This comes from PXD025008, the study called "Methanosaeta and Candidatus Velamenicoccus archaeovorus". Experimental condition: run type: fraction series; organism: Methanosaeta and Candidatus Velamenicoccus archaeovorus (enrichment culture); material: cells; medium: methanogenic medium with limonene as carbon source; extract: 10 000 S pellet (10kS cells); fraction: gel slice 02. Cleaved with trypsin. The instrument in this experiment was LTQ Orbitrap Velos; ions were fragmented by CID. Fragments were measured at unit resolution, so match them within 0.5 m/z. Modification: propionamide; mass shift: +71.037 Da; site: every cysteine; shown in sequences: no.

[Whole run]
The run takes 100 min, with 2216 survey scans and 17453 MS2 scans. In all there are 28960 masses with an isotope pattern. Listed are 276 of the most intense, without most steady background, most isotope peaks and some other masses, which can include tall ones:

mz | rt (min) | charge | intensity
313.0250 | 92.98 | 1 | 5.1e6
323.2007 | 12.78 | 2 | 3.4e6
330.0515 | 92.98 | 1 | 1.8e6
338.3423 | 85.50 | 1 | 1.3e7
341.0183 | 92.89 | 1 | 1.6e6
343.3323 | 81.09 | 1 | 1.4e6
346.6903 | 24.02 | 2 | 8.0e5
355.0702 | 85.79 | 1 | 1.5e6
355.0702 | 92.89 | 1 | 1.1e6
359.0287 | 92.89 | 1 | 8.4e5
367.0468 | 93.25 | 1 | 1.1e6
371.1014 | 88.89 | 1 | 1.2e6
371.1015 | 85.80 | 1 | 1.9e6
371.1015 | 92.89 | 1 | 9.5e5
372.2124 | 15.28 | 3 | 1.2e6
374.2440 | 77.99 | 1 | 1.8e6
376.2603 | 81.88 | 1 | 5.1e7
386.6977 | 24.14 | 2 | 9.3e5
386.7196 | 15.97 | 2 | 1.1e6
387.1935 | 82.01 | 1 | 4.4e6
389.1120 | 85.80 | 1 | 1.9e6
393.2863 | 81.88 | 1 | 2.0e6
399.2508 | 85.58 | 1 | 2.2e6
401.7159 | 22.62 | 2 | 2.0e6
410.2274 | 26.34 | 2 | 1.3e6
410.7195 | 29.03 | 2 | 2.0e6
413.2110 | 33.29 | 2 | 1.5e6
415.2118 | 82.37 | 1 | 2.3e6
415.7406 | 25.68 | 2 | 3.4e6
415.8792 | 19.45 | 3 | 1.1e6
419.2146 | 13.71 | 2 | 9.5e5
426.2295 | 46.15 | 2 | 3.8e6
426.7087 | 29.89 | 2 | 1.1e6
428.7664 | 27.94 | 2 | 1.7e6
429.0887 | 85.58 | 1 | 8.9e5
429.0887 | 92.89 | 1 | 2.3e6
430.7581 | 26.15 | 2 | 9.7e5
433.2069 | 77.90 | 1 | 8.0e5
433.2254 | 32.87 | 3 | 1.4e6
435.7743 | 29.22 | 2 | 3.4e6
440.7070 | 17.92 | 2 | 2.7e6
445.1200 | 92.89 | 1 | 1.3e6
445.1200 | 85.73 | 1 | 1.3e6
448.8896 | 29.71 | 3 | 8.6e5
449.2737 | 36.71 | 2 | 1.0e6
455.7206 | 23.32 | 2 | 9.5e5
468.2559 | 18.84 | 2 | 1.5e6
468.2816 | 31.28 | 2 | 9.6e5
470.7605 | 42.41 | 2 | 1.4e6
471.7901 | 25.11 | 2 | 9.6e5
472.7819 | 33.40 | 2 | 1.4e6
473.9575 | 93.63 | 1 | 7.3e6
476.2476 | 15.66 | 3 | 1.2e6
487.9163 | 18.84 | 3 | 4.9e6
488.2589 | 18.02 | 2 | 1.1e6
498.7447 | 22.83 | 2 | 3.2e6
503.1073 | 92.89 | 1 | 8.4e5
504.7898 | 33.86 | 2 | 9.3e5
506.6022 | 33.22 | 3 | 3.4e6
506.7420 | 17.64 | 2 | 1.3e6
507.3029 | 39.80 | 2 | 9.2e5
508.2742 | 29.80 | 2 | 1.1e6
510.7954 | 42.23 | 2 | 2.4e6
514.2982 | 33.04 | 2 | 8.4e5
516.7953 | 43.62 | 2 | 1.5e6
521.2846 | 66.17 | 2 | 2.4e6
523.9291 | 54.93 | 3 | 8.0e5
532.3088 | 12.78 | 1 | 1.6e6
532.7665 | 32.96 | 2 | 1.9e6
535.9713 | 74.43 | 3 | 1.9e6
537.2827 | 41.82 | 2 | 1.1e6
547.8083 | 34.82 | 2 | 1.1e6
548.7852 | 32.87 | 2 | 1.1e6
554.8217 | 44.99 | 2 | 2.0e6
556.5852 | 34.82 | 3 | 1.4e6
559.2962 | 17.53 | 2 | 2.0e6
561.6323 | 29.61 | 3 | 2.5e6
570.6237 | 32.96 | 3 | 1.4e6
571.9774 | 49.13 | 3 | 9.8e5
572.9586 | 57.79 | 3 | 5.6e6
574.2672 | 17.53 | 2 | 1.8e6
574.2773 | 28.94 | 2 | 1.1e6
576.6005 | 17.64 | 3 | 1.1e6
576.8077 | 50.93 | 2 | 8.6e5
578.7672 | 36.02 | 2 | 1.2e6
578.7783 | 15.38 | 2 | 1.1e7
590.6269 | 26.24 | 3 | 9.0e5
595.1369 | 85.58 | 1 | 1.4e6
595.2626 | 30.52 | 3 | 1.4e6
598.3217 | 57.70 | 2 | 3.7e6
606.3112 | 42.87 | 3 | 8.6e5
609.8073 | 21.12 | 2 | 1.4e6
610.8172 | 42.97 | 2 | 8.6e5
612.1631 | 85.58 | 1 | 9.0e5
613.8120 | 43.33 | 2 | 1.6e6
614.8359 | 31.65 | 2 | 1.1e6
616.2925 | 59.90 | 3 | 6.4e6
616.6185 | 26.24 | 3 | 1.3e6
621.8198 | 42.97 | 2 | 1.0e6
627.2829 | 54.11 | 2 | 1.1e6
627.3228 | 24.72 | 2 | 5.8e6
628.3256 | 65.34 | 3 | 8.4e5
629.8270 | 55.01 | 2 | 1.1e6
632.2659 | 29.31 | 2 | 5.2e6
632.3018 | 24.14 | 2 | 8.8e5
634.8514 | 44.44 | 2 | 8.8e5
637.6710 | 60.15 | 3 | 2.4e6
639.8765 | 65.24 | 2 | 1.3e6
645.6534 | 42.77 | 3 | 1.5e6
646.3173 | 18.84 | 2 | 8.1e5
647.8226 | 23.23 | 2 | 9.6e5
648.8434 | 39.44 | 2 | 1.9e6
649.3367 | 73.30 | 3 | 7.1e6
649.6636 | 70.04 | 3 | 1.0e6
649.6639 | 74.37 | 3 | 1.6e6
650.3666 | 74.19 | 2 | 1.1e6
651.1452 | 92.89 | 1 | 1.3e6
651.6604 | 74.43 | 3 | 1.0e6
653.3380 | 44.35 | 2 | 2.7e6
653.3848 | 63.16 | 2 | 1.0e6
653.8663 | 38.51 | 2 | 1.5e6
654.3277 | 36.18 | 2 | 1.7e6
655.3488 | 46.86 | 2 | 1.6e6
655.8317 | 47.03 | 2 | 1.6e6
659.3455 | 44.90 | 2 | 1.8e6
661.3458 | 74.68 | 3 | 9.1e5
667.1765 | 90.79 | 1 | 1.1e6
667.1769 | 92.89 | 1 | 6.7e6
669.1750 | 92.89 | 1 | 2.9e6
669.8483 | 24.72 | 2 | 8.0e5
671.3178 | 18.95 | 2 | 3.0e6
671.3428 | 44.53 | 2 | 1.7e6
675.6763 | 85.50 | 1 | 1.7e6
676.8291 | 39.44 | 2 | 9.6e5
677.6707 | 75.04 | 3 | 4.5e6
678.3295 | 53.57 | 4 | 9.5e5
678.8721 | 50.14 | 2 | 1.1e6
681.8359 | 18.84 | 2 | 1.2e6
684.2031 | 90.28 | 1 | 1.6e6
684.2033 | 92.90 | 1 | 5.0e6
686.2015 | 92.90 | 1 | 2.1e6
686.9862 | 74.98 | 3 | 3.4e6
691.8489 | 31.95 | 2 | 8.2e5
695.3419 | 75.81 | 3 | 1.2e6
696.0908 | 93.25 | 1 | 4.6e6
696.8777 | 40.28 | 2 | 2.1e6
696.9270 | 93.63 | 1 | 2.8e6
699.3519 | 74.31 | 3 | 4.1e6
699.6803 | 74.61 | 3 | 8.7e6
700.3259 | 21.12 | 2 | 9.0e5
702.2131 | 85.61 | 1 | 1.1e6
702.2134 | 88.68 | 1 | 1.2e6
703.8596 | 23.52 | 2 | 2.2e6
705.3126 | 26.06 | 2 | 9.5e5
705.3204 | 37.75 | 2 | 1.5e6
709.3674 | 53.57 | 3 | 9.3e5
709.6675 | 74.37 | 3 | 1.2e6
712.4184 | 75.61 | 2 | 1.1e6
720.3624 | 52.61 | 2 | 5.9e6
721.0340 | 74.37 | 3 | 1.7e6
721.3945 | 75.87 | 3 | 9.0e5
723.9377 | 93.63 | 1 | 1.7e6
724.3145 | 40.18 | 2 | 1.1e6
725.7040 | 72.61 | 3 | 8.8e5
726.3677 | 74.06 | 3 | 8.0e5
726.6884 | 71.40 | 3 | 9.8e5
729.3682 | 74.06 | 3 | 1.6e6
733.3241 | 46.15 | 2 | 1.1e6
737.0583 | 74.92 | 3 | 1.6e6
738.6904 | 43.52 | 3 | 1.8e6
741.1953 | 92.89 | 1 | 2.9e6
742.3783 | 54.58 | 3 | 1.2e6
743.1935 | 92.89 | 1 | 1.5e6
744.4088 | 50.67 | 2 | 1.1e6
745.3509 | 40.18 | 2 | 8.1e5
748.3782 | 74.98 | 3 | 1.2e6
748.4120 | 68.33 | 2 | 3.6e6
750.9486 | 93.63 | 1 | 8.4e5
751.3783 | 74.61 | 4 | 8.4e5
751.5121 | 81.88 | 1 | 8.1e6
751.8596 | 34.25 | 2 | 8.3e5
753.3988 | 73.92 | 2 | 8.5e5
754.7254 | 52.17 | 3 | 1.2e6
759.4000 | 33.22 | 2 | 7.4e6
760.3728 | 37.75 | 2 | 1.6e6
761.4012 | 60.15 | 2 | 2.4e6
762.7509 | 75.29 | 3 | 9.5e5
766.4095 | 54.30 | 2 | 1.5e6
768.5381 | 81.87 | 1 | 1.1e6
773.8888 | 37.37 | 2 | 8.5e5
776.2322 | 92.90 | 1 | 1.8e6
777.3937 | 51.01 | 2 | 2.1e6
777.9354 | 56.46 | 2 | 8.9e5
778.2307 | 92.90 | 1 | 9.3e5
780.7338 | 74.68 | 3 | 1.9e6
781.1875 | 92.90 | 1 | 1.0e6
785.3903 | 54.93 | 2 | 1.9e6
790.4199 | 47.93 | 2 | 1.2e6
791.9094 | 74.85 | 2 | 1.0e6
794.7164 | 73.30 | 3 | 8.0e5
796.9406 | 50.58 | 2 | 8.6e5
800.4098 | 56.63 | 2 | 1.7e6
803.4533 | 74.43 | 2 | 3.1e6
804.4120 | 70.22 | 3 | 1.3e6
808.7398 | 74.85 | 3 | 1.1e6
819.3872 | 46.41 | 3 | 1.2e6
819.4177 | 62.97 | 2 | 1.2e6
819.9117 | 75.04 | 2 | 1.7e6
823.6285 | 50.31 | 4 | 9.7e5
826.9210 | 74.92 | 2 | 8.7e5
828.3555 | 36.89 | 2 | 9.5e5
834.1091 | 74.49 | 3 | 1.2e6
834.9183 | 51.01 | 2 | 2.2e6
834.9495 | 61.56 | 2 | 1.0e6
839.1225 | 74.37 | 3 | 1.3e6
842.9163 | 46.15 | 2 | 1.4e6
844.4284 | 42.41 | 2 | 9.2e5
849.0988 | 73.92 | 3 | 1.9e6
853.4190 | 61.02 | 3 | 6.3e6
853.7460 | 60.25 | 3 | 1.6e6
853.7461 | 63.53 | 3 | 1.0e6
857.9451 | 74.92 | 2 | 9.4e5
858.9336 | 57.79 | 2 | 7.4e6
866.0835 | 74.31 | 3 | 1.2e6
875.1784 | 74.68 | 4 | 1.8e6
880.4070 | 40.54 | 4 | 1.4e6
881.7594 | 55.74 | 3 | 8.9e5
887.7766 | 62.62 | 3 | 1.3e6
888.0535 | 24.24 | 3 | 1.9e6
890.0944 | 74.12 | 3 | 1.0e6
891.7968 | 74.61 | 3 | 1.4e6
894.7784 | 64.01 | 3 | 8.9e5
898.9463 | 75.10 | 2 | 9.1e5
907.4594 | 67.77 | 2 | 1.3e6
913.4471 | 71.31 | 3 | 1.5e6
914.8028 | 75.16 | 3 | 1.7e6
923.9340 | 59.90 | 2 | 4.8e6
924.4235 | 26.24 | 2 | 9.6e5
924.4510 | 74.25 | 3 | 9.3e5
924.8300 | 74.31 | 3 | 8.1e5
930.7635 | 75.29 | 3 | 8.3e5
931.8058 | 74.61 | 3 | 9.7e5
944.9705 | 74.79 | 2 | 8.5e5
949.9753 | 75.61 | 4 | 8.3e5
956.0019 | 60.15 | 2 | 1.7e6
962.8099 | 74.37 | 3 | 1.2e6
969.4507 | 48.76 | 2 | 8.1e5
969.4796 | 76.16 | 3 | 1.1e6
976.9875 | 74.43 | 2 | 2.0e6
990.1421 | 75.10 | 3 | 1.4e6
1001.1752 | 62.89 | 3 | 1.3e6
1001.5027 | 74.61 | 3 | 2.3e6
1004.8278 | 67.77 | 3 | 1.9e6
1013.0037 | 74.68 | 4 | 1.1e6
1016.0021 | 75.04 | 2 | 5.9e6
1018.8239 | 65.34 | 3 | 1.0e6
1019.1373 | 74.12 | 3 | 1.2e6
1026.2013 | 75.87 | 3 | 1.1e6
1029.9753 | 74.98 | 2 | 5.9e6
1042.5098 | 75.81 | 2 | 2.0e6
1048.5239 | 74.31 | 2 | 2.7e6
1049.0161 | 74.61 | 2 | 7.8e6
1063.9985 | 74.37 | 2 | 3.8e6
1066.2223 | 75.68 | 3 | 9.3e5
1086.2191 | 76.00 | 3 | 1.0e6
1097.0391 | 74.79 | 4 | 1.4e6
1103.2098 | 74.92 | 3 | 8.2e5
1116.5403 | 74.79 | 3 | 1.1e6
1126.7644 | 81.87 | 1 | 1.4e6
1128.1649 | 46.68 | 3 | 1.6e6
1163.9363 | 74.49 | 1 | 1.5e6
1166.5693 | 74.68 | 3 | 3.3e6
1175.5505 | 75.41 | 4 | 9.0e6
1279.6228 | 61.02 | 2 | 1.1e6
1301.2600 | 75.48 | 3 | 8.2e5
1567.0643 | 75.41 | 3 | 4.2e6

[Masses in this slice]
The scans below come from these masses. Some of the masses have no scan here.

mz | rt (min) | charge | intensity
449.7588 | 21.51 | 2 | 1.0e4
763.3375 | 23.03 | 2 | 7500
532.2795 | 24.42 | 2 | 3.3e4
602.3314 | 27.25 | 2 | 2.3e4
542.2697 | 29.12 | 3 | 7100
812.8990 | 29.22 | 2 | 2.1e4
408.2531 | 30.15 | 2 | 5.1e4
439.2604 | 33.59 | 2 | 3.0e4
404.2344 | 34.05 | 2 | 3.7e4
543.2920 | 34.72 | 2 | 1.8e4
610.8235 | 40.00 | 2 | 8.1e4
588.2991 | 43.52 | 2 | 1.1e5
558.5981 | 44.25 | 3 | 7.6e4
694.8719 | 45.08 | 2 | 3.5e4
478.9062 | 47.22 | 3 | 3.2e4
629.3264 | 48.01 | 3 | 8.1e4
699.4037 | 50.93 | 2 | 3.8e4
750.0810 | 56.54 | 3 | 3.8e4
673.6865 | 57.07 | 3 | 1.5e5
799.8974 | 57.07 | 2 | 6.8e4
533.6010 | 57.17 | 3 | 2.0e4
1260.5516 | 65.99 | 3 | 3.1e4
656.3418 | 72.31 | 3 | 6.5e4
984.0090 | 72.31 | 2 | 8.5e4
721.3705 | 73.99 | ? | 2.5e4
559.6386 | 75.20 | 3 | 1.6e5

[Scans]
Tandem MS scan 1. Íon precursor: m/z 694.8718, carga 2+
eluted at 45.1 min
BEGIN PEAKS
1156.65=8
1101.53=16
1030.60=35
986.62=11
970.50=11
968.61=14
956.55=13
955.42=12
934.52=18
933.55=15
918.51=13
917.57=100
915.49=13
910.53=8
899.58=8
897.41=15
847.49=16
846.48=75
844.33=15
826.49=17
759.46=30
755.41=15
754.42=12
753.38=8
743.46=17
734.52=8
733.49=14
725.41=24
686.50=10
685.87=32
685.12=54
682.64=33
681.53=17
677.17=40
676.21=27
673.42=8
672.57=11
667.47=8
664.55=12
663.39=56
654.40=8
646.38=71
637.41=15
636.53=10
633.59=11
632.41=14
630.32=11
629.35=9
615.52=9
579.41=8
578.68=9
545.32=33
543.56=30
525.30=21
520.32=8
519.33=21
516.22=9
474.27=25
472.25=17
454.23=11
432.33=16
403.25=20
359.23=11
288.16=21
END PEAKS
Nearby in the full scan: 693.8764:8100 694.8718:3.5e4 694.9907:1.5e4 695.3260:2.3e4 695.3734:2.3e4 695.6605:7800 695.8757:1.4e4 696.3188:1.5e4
Ranked matches:
1. TAGEIASLTAADIR - very high
Marked peaks: y2 = 288.16; b4 = 359.23; y3 = 403.25; b5-H2O = 454.23; b5 = 472.25; y4 = 474.27; b6-H2O = 525.30; y5 = 545.32; y6-NH3 = 629.35; b7 = 630.32; y6 = 646.38; p-H2O^2 = 685.87; b8-H2O = 725.41; b8 = 743.46; y7 = 759.46; b9-H2O = 826.49; b9 = 844.33; y8 = 846.48; y8 iso1 = 847.49; b10-H2O = 897.41; b10 = 915.49; y9 = 917.57; y9 iso1 = 918.51; b11-H2O = 968.61; b11 = 986.62; y10 = 1030.60; b12 = 1101.53

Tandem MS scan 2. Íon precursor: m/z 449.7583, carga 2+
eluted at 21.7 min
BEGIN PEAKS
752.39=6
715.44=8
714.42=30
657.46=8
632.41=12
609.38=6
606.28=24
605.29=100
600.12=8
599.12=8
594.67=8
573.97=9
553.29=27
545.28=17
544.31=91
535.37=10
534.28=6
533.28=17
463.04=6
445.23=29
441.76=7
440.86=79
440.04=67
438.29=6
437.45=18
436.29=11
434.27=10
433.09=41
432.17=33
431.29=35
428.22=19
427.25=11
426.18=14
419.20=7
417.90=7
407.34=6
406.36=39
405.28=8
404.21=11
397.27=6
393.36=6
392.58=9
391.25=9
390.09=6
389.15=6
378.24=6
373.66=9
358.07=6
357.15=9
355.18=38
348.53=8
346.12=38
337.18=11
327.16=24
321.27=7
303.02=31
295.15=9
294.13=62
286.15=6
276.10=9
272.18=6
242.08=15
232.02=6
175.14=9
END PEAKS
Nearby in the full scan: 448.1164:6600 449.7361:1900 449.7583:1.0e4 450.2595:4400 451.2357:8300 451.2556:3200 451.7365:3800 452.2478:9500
Ranked matches:
1. SPGLVVGNR - very high
Marked peaks: y1 = 175.14; b3 = 242.08; y2-NH3 = 272.18; a4 = 327.16; b4-H2O = 337.18; y3 = 346.12; b4 = 355.18; y8^2 = 406.36; y4-NH3 = 428.22; b5-H2O = 436.29; p-H2O^2 = 440.86; y4 = 445.23; b6-H2O = 535.37; y5 = 544.31; y5 iso1 = 545.28; b6 = 553.29; y6 = 657.46; y7 = 714.42; y7 iso1 = 715.44

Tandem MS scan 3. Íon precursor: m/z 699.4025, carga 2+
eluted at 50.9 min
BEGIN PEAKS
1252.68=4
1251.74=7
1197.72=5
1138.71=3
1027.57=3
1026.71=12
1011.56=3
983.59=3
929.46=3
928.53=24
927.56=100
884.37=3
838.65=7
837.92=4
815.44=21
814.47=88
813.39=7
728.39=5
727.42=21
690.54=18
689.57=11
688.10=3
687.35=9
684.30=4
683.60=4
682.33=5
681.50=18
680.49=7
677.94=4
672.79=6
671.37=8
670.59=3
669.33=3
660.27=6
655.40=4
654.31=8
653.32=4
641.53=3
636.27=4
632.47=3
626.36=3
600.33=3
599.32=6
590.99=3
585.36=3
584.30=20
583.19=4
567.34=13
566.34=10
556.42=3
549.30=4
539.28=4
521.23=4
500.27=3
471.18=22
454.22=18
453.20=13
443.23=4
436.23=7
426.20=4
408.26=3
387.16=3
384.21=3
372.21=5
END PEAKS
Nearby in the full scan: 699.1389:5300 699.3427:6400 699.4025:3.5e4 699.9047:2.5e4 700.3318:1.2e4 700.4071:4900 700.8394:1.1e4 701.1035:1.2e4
Ranked matches:
1. SLGNVISPQEIIK - very high
Marked peaks: b4 = 372.21; a5 = 443.23; b5-H2O = 453.20; b5-NH3 = 454.22; b5 = 471.18; b6-H2O = 566.34; b6-NH3 = 567.34; b6 = 584.30; b6 iso1 = 585.36; y11^2 = 599.32; b7-H2O = 653.32; b7-NH3 = 654.31; b7-NH3 iso1 = 655.40; b7 = 671.37; p-H2O^2 = 690.54; y6 = 727.42; y6 iso1 = 728.39; y7 = 814.47; y7 iso1 = 815.44; y8 = 927.56; y8 iso1 = 928.53; y9 = 1026.71; y9 iso1 = 1027.57; b11 = 1138.71; y11 = 1197.72; b12 = 1251.74; b12 iso1 = 1252.68

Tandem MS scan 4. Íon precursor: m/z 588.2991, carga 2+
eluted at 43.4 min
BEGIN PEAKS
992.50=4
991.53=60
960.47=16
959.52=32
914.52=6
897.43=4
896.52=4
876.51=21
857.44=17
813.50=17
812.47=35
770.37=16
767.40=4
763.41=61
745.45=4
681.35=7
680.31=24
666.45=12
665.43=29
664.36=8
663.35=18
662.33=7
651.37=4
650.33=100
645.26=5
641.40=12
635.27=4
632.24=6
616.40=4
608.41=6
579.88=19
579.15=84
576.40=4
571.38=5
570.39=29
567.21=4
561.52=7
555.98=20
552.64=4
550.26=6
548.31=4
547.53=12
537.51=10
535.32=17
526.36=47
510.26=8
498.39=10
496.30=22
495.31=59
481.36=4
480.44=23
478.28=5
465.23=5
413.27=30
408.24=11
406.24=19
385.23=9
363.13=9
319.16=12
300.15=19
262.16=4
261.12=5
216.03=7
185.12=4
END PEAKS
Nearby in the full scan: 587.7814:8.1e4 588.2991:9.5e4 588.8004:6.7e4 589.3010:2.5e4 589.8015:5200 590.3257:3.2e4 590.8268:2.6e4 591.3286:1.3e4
Ranked matches:
1. AIDLLDESGSR - very high
Marked peaks: b2 = 185.12; y2 = 262.16; b3 = 300.15; y3 = 319.16; a4 = 385.23; y4 = 406.24; b4 = 413.27; a5 = 498.39; b5 = 526.36; y5 = 535.32; p-H2O^2 = 579.15; y6-H2O = 632.24; b6 = 641.40; y6 = 650.33; y6 iso1 = 651.37; y7-H2O = 745.45; y7 = 763.41; b7 = 770.37; b8 = 857.44; y8 = 876.51; b9-H2O = 896.52; b9 = 914.52; y9 = 991.53; y9 iso1 = 992.50

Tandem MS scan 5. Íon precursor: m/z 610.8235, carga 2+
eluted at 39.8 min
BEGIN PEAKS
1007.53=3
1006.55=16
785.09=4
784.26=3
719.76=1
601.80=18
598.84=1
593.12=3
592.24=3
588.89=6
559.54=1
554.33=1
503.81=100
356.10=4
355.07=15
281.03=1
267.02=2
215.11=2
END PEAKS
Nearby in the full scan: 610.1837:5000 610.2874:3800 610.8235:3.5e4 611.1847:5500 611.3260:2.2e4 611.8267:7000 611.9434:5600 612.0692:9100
Ranked matches:
1. LTPEEYEIVK - low
Marked peaks: b2 = 215.11; y8^2 = 503.81; p-H2O^2 = 601.80; y8 = 1006.55; y8 iso1 = 1007.53

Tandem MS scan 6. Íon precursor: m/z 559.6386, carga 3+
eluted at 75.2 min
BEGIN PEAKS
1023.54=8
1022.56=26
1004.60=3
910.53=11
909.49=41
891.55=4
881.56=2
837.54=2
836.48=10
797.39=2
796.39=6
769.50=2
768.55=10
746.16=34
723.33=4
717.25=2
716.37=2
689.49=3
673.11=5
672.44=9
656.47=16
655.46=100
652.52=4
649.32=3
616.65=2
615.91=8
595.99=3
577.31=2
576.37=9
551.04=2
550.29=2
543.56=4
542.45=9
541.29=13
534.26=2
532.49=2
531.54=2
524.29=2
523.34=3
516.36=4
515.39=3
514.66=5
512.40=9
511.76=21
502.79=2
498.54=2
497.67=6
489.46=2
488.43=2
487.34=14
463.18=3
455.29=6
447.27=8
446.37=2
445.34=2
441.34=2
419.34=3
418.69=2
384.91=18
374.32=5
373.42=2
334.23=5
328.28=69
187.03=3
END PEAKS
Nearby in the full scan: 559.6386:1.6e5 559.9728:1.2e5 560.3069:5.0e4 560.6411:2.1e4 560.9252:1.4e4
Ranked matches:
1. GEFISDFILPALQAR - very high
Marked peaks: b2 = 187.03; y6^2 = 328.28; b3 = 334.23; y3 = 374.32; y7^2 = 384.91; y8^2 = 441.34; b4 = 447.27; b8^2 = 455.29; y4 = 487.34; y4 iso1 = 488.43; b9-H2O^2 = 502.79; b9^2 = 511.76; b5-H2O = 516.36; b5 = 534.26; y5-NH3 = 541.29; b11^2 = 595.99; y11^2 = 615.91; b6 = 649.32; b12^2 = 652.52; y6 = 655.46; y6 iso1 = 656.47; y12^2 = 672.44; y13^2 = 746.16; y7 = 768.55; y7 iso1 = 769.50; b7 = 796.39; b7 iso1 = 797.39; y8 = 881.56; b8-H2O = 891.55; b8 = 909.49; b8 iso1 = 910.53; b9-H2O = 1004.60; b9 = 1022.56; b9 iso1 = 1023.54

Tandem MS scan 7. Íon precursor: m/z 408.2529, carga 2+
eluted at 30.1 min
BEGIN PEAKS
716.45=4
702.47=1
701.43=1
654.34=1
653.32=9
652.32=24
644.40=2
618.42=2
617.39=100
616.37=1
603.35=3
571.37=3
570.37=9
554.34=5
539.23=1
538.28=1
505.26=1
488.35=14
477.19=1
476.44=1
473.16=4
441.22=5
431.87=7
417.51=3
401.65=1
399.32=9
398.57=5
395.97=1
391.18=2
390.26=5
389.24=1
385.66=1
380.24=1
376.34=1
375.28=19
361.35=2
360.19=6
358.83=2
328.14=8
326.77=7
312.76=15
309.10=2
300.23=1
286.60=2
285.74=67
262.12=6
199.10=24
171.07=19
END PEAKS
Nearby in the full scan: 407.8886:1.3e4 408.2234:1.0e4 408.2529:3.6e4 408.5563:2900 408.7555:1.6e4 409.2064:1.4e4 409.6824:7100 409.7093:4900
Ranked matches:
1. VVEILSR - high
Marked peaks: a2 = 171.07; b2 = 199.10; y2 = 262.12; b3 = 328.14; y3 = 375.28; y3 iso1 = 376.34; p-H2O^2 = 399.32; b4 = 441.22; y4 = 488.35; b5 = 554.34; y5 = 617.39; y5 iso1 = 618.42; y6 = 716.45

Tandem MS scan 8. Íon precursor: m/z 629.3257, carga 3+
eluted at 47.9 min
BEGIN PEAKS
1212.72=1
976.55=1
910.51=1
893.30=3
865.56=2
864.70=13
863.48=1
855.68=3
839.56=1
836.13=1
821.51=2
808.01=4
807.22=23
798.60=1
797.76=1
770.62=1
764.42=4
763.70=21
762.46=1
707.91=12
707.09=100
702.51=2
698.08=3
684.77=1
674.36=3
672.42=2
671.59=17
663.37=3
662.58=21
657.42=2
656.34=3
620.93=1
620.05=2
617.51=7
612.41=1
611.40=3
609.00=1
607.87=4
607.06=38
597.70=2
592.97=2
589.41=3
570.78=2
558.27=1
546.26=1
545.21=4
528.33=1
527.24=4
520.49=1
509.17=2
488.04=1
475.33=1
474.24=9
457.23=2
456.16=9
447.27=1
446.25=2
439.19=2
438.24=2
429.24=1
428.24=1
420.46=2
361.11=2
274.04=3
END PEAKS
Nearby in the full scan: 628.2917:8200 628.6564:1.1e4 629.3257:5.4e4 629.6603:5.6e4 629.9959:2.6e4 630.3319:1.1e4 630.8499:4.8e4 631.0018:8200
Ranked matches:
1. TGDSLAEPYIHIAAATQK - very high
Marked peaks: b3 = 274.04; b4 = 361.11; b5-H2O = 456.16; b5-H2O iso1 = 457.23; b5 = 474.24; b5 iso1 = 475.33; b6-H2O = 527.24; b6-H2O iso1 = 528.33; b6 = 545.21; b6 iso1 = 546.26; y6 = 589.41; b11^2 = 592.97; y11^2 = 607.06; b7-H2O = 656.34; b7-H2O iso1 = 657.42; y12-H2O^2 = 662.58; y12^2 = 671.59; b7 = 674.36; y13-H2O^2 = 698.08; y13^2 = 707.09; y14^2 = 763.70; y15^2 = 807.22; y16-H2O^2 = 855.68; y16^2 = 864.70; y17^2 = 893.30

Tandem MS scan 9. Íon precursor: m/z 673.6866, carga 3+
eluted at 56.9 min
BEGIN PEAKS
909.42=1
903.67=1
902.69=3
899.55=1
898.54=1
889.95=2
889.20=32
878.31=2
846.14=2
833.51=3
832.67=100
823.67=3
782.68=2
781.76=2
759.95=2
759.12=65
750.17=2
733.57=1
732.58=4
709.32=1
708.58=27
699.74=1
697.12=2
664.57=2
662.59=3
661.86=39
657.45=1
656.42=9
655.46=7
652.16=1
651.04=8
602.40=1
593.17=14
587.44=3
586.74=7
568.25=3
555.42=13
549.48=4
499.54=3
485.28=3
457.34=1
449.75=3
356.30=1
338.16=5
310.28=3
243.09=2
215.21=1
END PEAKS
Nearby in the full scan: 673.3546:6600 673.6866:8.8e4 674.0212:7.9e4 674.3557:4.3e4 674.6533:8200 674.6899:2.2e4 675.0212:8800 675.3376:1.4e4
Ranked matches:
1. ELIFTDCEVPKENILGK - very high
Marked peaks: b3-H2O = 338.16; y8^2 = 449.75; b4-H2O = 485.28; y9^2 = 499.54; y14^3 or y10-NH3^2 = 555.42; y15^3 = 593.17; y11^2 = 651.04; y6-H2O = 655.46; y6-NH3 = 656.42; y6-NH3 iso1 = 657.45; y12^2 = 708.58; y13^2 = 759.12; y14^2 = 832.67; y15^2 = 889.20

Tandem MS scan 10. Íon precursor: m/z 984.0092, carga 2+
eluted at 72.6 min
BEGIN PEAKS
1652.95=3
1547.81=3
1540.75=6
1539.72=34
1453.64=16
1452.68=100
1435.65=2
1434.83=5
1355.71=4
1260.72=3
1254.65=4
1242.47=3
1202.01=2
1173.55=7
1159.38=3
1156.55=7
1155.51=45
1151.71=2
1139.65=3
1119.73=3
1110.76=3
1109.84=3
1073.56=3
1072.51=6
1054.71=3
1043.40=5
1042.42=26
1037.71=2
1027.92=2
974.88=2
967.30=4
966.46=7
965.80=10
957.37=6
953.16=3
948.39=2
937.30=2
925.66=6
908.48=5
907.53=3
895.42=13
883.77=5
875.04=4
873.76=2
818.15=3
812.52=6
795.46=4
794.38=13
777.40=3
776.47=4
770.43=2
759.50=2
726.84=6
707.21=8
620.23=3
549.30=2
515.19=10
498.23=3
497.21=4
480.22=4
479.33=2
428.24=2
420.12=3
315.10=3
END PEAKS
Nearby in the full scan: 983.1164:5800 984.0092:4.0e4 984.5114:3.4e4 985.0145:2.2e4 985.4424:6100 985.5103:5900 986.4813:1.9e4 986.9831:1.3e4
Ranked matches:
1. SLNLSPTVLFTSSAESWK - very high
Marked peaks: y3 = 420.12; b4 = 428.24; b5-H2O = 497.21; b5 = 515.19; y4 = 549.30; y5 = 620.23; y6 = 707.21; y13^2 = 726.84; y14^2 = 770.43; b8-H2O or y7 = 794.38; b8 = 812.52; y8 = 895.42; b9-H2O = 907.53; b9-NH3 = 908.48; y9 = 1042.42; y9 iso1 = 1043.40; b10 = 1072.51; b10 iso1 = 1073.56; y10 = 1155.51; b11 = 1173.55; y11 = 1254.65; b12 = 1260.72; y12 = 1355.71; y13 = 1452.68; y13 iso1 = 1453.64; y14 = 1539.72; y14 iso1 = 1540.75; b15 = 1547.81

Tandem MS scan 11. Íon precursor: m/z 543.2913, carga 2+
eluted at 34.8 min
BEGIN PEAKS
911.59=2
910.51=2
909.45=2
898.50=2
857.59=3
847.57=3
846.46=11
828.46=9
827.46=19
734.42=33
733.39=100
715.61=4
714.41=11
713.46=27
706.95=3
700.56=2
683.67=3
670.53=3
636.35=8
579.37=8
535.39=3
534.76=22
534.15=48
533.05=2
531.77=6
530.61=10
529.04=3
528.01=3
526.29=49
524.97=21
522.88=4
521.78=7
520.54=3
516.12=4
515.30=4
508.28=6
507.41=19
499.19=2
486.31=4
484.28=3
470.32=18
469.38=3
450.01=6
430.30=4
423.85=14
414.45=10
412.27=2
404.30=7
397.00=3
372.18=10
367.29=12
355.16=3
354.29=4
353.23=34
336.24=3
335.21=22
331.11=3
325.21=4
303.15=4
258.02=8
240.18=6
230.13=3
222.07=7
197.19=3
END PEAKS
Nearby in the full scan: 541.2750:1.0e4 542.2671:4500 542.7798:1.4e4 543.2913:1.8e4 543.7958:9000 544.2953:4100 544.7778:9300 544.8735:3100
Ranked matches:
1. [-17.0265]-QKLPEGFQR - very high
Marked peaks: b2-H2O = 222.07; b2 = 240.18; y2 = 303.15; a3 = 325.21; b3-H2O = 335.21; b3 = 353.23; b3 iso1 = 354.29; y6^2 = 367.29; y7^2 = 423.85; y4 = 507.41; y4 iso1 = 508.28; p-H2O^2 = 534.15; b5 = 579.37; y6 = 733.39; y6 iso1 = 734.42; y7 = 846.46; y7 iso1 = 847.57

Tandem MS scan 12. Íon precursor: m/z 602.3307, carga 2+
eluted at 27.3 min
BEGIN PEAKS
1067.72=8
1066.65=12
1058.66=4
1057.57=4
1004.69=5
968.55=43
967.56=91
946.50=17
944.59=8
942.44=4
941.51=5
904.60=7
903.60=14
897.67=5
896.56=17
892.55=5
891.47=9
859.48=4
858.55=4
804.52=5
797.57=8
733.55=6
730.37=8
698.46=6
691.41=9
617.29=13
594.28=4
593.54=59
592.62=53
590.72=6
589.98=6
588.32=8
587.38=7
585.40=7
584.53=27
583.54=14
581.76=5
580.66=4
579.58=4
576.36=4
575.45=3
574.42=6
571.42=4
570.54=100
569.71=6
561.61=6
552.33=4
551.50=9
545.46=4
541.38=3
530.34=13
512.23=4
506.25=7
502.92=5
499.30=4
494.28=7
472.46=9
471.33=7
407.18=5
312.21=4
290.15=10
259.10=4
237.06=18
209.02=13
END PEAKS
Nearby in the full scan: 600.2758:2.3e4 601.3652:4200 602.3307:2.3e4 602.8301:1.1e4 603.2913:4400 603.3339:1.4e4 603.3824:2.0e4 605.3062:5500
Ranked matches:
1. HVAYQVVM[+15.9949]IK - very high
Marked peaks: b2 = 237.06; b3-H2O = 290.15; y3 = 407.18; b4 = 471.33; y4 = 506.25; y5-H2O = 587.38; y5-NH3 = 588.32; p-H2O^2 = 593.54; b6 = 698.46; y6 = 733.55; b7 = 797.57; y7 = 896.56; y7 iso1 = 897.67; b8 = 944.59; y8 = 967.56; y8 iso1 = 968.55; b9 = 1057.57; y9 = 1066.65; y9 iso1 = 1067.72

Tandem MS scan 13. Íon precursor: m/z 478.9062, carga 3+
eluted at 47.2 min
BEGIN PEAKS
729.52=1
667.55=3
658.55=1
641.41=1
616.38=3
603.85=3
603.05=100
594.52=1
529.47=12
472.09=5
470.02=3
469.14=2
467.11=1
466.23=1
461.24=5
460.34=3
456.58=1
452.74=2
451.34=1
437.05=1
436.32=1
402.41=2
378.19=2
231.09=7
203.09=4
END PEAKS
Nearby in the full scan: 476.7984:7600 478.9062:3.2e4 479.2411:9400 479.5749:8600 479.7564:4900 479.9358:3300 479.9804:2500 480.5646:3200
Ranked matches:
1. TEFVSMVSHELR - high
Marked peaks: a2 = 203.09; b2 = 231.09; y9^2 = 529.47; y10^2 = 603.05; y11^2 = 667.55

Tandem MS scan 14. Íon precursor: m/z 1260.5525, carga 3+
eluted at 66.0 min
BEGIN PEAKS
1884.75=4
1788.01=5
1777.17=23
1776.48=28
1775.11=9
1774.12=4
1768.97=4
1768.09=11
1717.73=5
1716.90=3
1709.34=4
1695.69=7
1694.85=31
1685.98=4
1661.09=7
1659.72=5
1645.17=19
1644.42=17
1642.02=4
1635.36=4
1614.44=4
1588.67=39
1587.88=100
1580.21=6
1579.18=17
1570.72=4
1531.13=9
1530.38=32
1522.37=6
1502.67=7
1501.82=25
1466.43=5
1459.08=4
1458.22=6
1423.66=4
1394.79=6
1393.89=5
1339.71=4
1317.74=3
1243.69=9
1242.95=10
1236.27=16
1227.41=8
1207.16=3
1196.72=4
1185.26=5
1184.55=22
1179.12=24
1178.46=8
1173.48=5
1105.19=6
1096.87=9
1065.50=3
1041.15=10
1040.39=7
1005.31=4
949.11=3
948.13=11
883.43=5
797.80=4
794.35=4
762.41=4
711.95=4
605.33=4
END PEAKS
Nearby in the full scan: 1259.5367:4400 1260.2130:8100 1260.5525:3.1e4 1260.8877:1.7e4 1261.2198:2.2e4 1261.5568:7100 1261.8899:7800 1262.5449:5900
Ranked matches: none found

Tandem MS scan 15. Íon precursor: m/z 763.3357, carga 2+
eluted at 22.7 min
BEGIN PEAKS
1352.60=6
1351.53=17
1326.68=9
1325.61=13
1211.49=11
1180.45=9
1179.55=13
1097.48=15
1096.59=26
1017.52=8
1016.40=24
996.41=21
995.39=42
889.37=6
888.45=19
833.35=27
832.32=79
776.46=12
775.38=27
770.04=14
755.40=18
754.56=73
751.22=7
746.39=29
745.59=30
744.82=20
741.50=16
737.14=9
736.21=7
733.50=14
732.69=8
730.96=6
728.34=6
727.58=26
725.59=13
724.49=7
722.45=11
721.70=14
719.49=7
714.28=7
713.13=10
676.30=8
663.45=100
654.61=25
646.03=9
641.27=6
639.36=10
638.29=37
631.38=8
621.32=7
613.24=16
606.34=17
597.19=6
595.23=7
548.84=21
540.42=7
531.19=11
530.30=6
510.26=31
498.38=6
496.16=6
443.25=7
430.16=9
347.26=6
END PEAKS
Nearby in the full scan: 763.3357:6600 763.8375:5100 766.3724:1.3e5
Ranked matches:
1. SINDTYGHQYGDR - very high
Marked peaks: y3 = 347.26; b4 = 430.16; y8^2 = 498.38; y4 = 510.26; b5 = 531.19; y9^2 = 548.84; y10^2 = 606.34; y5-NH3 = 621.32; y5 = 638.29; y5 iso1 = 639.36; y11^2 = 663.45; b6-H2O = 676.30; b7 = 751.22; p-H2O^2 = 754.56; y6 = 775.38; y6 iso1 = 776.46; y7 = 832.32; y7 iso1 = 833.35; b8 = 888.45; b8 iso1 = 889.37; y8 = 995.39; y8 iso1 = 996.41; b9 = 1016.40; b9 iso1 = 1017.52; y9 = 1096.59; y9 iso1 = 1097.48; b10 = 1179.55; b10 iso1 = 1180.45; y10 = 1211.49; y11 = 1325.61; y11 iso1 = 1326.68; b12 = 1351.53; b12 iso1 = 1352.60

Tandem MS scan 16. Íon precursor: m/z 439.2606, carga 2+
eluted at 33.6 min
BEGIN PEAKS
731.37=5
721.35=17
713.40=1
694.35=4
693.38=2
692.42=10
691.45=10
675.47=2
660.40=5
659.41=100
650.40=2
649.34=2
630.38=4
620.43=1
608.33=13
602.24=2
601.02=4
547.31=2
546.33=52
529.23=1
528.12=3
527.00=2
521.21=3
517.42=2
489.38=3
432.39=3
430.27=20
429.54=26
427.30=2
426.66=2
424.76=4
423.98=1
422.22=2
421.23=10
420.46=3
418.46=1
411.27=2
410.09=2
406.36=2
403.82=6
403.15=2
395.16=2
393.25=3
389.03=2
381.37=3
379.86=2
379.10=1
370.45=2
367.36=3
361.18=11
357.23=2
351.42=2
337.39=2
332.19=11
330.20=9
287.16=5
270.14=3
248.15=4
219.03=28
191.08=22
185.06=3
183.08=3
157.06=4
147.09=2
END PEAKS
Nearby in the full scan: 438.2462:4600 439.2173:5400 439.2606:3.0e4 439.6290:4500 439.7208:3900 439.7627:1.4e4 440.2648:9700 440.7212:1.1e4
Ranked matches:
1. AFIGQLTK - very high
Marked peaks: a2 = 191.08; b2 = 219.03; y2 = 248.15; y6^2 = 330.20; b3 = 332.19; y3 = 361.18; y7^2 = 403.82; p-H2O^2 = 430.27; y4 = 489.38; y5 = 546.33; y5 iso1 = 547.31; b6 = 630.38; y6 = 659.41; y6 iso1 = 660.40; b7 = 731.37

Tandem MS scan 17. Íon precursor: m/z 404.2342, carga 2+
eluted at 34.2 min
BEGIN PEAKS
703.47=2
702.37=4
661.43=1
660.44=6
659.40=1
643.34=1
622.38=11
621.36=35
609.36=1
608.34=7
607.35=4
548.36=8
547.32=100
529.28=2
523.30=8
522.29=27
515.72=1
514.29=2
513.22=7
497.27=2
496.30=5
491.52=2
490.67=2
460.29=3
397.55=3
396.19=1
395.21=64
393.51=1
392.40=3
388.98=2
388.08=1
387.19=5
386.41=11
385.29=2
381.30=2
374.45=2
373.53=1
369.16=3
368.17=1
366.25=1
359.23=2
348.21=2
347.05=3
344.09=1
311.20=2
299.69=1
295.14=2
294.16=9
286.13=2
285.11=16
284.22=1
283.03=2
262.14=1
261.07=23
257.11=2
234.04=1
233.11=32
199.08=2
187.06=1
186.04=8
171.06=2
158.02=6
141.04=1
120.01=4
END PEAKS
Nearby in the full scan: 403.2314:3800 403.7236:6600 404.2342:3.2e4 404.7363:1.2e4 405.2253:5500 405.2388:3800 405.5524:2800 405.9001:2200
Ranked matches:
1. FLSEALK - moderate
2. IFSALEK - very low
Marked peaks for the leading candidate: a2 = 233.11; b2 = 261.07; b3 = 348.21; p-H2O^2 = 395.21; y4 = 460.29; y5 = 547.32; y6 = 660.44

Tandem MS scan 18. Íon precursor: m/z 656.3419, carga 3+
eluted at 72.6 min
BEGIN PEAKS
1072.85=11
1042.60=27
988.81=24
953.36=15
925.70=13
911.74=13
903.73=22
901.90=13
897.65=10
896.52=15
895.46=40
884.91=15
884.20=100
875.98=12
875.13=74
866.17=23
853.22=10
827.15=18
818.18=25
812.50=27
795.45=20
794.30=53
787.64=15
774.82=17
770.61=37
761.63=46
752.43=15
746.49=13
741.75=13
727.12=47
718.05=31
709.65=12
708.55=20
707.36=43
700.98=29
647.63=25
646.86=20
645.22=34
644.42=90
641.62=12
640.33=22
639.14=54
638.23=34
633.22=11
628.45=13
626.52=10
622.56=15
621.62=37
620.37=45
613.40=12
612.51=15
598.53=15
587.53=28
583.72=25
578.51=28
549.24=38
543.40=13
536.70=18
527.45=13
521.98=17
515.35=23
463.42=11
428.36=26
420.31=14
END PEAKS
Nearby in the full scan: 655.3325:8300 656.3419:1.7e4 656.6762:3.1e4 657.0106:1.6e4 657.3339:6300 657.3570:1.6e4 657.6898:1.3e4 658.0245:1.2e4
Same neutral mass as scan 10, in a different charge state and at about the same time. Recurring here: that scan's y3, y4, y5, y6, y8, y9, y13^2 and y14^2.
Ranked matches:
1. SLNLSPTVLFTSSAESWK - very high
Marked peaks: y3 = 420.31; b4 = 428.36; b9^2 = 463.42; b5 = 515.35; y9^2 = 521.98; y4 = 549.24; y10^2 or b11-H2O^2 = 578.51; b11^2 = 587.53; y5 = 620.37; y6 = 707.36; y6 iso1 = 708.55; y13^2 = 727.12; y14^2 = 770.61; y7 = 794.30; b8 = 812.50; b16^2 or y15-H2O^2 = 818.18; y15^2 = 827.15; y16^2 = 884.20; y8 = 895.46; y8 iso1 = 896.52; y9 = 1042.60

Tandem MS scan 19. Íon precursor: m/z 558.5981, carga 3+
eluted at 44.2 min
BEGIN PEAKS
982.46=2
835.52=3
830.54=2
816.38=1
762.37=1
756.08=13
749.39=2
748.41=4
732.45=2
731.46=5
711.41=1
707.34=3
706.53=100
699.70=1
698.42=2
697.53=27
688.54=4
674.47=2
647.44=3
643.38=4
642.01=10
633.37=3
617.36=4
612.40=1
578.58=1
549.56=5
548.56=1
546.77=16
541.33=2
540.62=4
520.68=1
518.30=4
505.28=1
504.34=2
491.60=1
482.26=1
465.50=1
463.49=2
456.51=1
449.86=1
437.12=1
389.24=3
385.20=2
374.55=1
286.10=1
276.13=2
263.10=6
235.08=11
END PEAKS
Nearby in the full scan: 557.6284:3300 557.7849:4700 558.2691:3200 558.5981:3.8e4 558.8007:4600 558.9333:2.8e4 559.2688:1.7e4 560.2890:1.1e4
Ranked matches:
1. YVEYHFSTEELTR - very high
Marked peaks: a2 = 235.08; b2 = 263.10; y3 = 389.24; y4 = 518.30; y10^2 = 642.01; b10^2 = 643.38; y5 = 647.44; y11-H2O^2 = 697.53; y11^2 = 706.53; y6-NH3 = 731.46; y6-NH3 iso1 = 732.45; y6 = 748.41; y6 iso1 = 749.39; y12^2 = 756.08; y7 = 835.52

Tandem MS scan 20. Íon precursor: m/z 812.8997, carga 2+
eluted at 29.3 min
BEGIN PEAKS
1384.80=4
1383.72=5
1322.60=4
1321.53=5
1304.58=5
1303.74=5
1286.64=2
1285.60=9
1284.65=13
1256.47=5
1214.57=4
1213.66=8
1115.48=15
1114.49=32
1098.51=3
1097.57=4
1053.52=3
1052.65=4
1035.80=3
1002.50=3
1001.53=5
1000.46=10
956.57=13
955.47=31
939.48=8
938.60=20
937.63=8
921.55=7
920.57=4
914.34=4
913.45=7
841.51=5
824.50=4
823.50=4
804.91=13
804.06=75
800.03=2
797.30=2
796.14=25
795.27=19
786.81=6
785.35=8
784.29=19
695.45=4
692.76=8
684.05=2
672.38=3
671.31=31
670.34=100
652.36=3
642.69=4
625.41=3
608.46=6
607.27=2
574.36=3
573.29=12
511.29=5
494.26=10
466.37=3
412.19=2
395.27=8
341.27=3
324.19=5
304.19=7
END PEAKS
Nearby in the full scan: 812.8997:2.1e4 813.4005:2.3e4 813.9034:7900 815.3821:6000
Ranked matches:
1. QLVAVNSENPPGDER - very high
Marked peaks: y2 = 304.19; b3-NH3 = 324.19; b3 = 341.27; b4-NH3 = 395.27; b4 = 412.19; b5-NH3 = 494.26; b5 = 511.29; y5 = 573.29; y5 iso1 = 574.36; b6-NH3 = 608.46; b6 = 625.41; y6-H2O = 652.36; y6 = 670.34; y6 iso1 = 671.31; b7-NH3 = 695.45; y7 = 784.29; y7 iso1 = 785.35; p-H2O^2 = 804.06; b8-H2O = 823.50; b8-NH3 = 824.50; b8 = 841.51; y8 = 913.45; y8 iso1 = 914.34; b9-H2O = 937.63; b9-NH3 = 938.60; b9-NH3 iso1 = 939.48; b9 = 955.47; b9 iso1 = 956.57; y9 = 1000.46; y9 iso1 = 1001.53; b10 = 1052.65; b10 iso1 = 1053.52; y10-NH3 = 1097.57; y10-NH3 iso1 = 1098.51; y10 = 1114.49; y10 iso1 = 1115.48; y11 = 1213.66; y11 iso1 = 1214.57; y12 = 1284.65; y12 iso1 = 1285.60; b13-H2O = 1303.74; b13 = 1321.53; b13 iso1 = 1322.60; y13 = 1383.72; y13 iso1 = 1384.80

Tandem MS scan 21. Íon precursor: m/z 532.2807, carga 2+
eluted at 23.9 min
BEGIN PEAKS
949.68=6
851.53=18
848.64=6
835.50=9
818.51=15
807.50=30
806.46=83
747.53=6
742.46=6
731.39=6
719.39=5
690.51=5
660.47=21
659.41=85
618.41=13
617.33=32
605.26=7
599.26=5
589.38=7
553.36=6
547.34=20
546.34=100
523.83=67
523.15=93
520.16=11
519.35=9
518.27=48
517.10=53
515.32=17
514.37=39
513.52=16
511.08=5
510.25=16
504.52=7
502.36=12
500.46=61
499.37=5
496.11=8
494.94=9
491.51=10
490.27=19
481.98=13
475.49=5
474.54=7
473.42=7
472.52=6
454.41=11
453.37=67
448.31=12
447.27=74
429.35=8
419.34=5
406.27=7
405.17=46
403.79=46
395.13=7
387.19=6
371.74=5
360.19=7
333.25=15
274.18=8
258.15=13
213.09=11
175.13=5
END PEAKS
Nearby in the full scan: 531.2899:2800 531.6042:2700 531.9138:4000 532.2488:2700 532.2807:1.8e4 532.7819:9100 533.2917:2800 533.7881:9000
Ranked matches:
1. TGVM[+15.9949]IVNTGR - very high
Marked peaks: y1 = 175.13; b3 = 258.15; y3 = 333.25; b4-H2O = 387.19; y7^2 = 403.79; b4 = 405.17; b4 iso1 = 406.27; y4 = 447.27; y4 iso1 = 448.31; y8^2 = 453.37; y9^2 = 481.98; a5 = 490.27; p-H2O^2 = 523.15; y5 = 546.34; y5 iso1 = 547.34; a6 = 589.38; b6-H2O = 599.26; b6 = 617.33; b6 iso1 = 618.41; y6 = 659.41; y6 iso1 = 660.47; b7 = 731.39; y7 = 806.46; y7 iso1 = 807.50

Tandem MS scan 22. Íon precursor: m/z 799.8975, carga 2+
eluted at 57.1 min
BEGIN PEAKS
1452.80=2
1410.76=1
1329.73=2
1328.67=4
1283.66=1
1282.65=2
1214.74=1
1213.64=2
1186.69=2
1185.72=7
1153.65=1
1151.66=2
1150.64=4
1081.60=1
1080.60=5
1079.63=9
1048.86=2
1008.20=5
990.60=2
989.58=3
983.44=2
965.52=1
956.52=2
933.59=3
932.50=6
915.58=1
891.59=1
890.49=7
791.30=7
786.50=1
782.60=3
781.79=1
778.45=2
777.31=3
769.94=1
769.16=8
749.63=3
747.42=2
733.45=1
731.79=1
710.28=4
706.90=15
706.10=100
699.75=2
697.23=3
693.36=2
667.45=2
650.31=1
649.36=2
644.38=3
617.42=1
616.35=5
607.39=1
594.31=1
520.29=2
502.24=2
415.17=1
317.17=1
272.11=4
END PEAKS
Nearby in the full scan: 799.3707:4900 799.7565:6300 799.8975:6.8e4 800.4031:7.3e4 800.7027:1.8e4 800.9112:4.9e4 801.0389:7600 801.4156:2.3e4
Ranked matches:
1. TSPYAFQGMGLEGLK - very high
Marked peaks: b5-H2O = 502.24; y6 = 616.35; y6 iso1 = 617.42; b6 = 667.45; y13^2 = 706.10; y14^2 = 749.63; b7-H2O = 777.31; y9 = 932.50; y9 iso1 = 933.59; y10 = 1079.63; y10 iso1 = 1080.60; y11 = 1150.64; y11 iso1 = 1151.66

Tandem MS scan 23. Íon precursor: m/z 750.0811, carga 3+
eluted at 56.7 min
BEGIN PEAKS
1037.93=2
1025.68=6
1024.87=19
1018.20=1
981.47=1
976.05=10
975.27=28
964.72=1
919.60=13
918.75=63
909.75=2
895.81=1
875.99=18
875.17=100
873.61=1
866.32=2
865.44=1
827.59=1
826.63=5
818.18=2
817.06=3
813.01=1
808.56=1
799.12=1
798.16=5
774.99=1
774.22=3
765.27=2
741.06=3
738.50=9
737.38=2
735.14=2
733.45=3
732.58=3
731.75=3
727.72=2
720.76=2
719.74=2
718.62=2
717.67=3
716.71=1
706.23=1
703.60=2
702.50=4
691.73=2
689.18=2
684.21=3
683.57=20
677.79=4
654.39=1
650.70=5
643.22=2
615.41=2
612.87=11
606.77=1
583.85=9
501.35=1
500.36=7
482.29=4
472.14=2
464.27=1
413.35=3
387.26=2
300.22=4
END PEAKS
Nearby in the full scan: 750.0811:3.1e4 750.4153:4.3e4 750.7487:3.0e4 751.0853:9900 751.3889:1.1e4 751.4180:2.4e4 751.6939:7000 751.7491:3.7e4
Ranked matches:
1. SIVISPGPGRPEDAGISIDVIR - very high
Marked peaks: b3 = 300.22; b4 = 413.35; b5-H2O = 482.29; b5 = 500.36; b5 iso1 = 501.35; y17^3 = 583.85; y18^3 = 612.87; y20^3 = 683.57; y6 = 702.50; y6 iso1 = 703.60; b15^2 = 717.67; b8-H2O = 733.45; b16^2 = 774.22; y15^2 = 798.16; y16^2 = 826.63; y17^2 = 875.17; y18^2 = 918.75; y19^2 = 975.27; y20^2 = 1024.87

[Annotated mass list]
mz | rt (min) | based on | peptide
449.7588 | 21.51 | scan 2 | SPGLVVGNR
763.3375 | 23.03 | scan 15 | SINDTYGHQYGDR
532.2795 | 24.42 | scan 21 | TGVM[+15.9949]IVNTGR
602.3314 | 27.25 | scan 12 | HVAYQVVM[+15.9949]IK
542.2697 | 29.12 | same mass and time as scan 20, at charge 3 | QLVAVNSENPPGDER
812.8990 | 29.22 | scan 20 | QLVAVNSENPPGDER
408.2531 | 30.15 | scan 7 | VVEILSR
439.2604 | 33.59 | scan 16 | AFIGQLTK
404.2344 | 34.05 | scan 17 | FLSEALK (uncertain)
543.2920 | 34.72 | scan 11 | [-17.0265]-QKLPEGFQR
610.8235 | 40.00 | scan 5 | LTPEEYEIVK (uncertain)
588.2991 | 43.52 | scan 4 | AIDLLDESGSR
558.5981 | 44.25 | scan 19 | YVEYHFSTEELTR
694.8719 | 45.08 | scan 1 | TAGEIASLTAADIR
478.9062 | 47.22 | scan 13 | TEFVSMVSHELR
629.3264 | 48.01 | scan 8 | TGDSLAEPYIHIAAATQK
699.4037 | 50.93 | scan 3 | SLGNVISPQEIIK
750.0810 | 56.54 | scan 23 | SIVISPGPGRPEDAGISIDVIR
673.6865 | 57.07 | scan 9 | ELIFTDCEVPKENILGK
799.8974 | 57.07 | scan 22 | TSPYAFQGMGLEGLK
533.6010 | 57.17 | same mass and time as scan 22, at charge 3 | TSPYAFQGMGLEGLK
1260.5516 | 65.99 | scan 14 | unlabelled
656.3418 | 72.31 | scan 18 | SLNLSPTVLFTSSAESWK
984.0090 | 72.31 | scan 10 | SLNLSPTVLFTSSAESWK
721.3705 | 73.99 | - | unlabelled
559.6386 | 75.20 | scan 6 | GEFISDFILPALQAR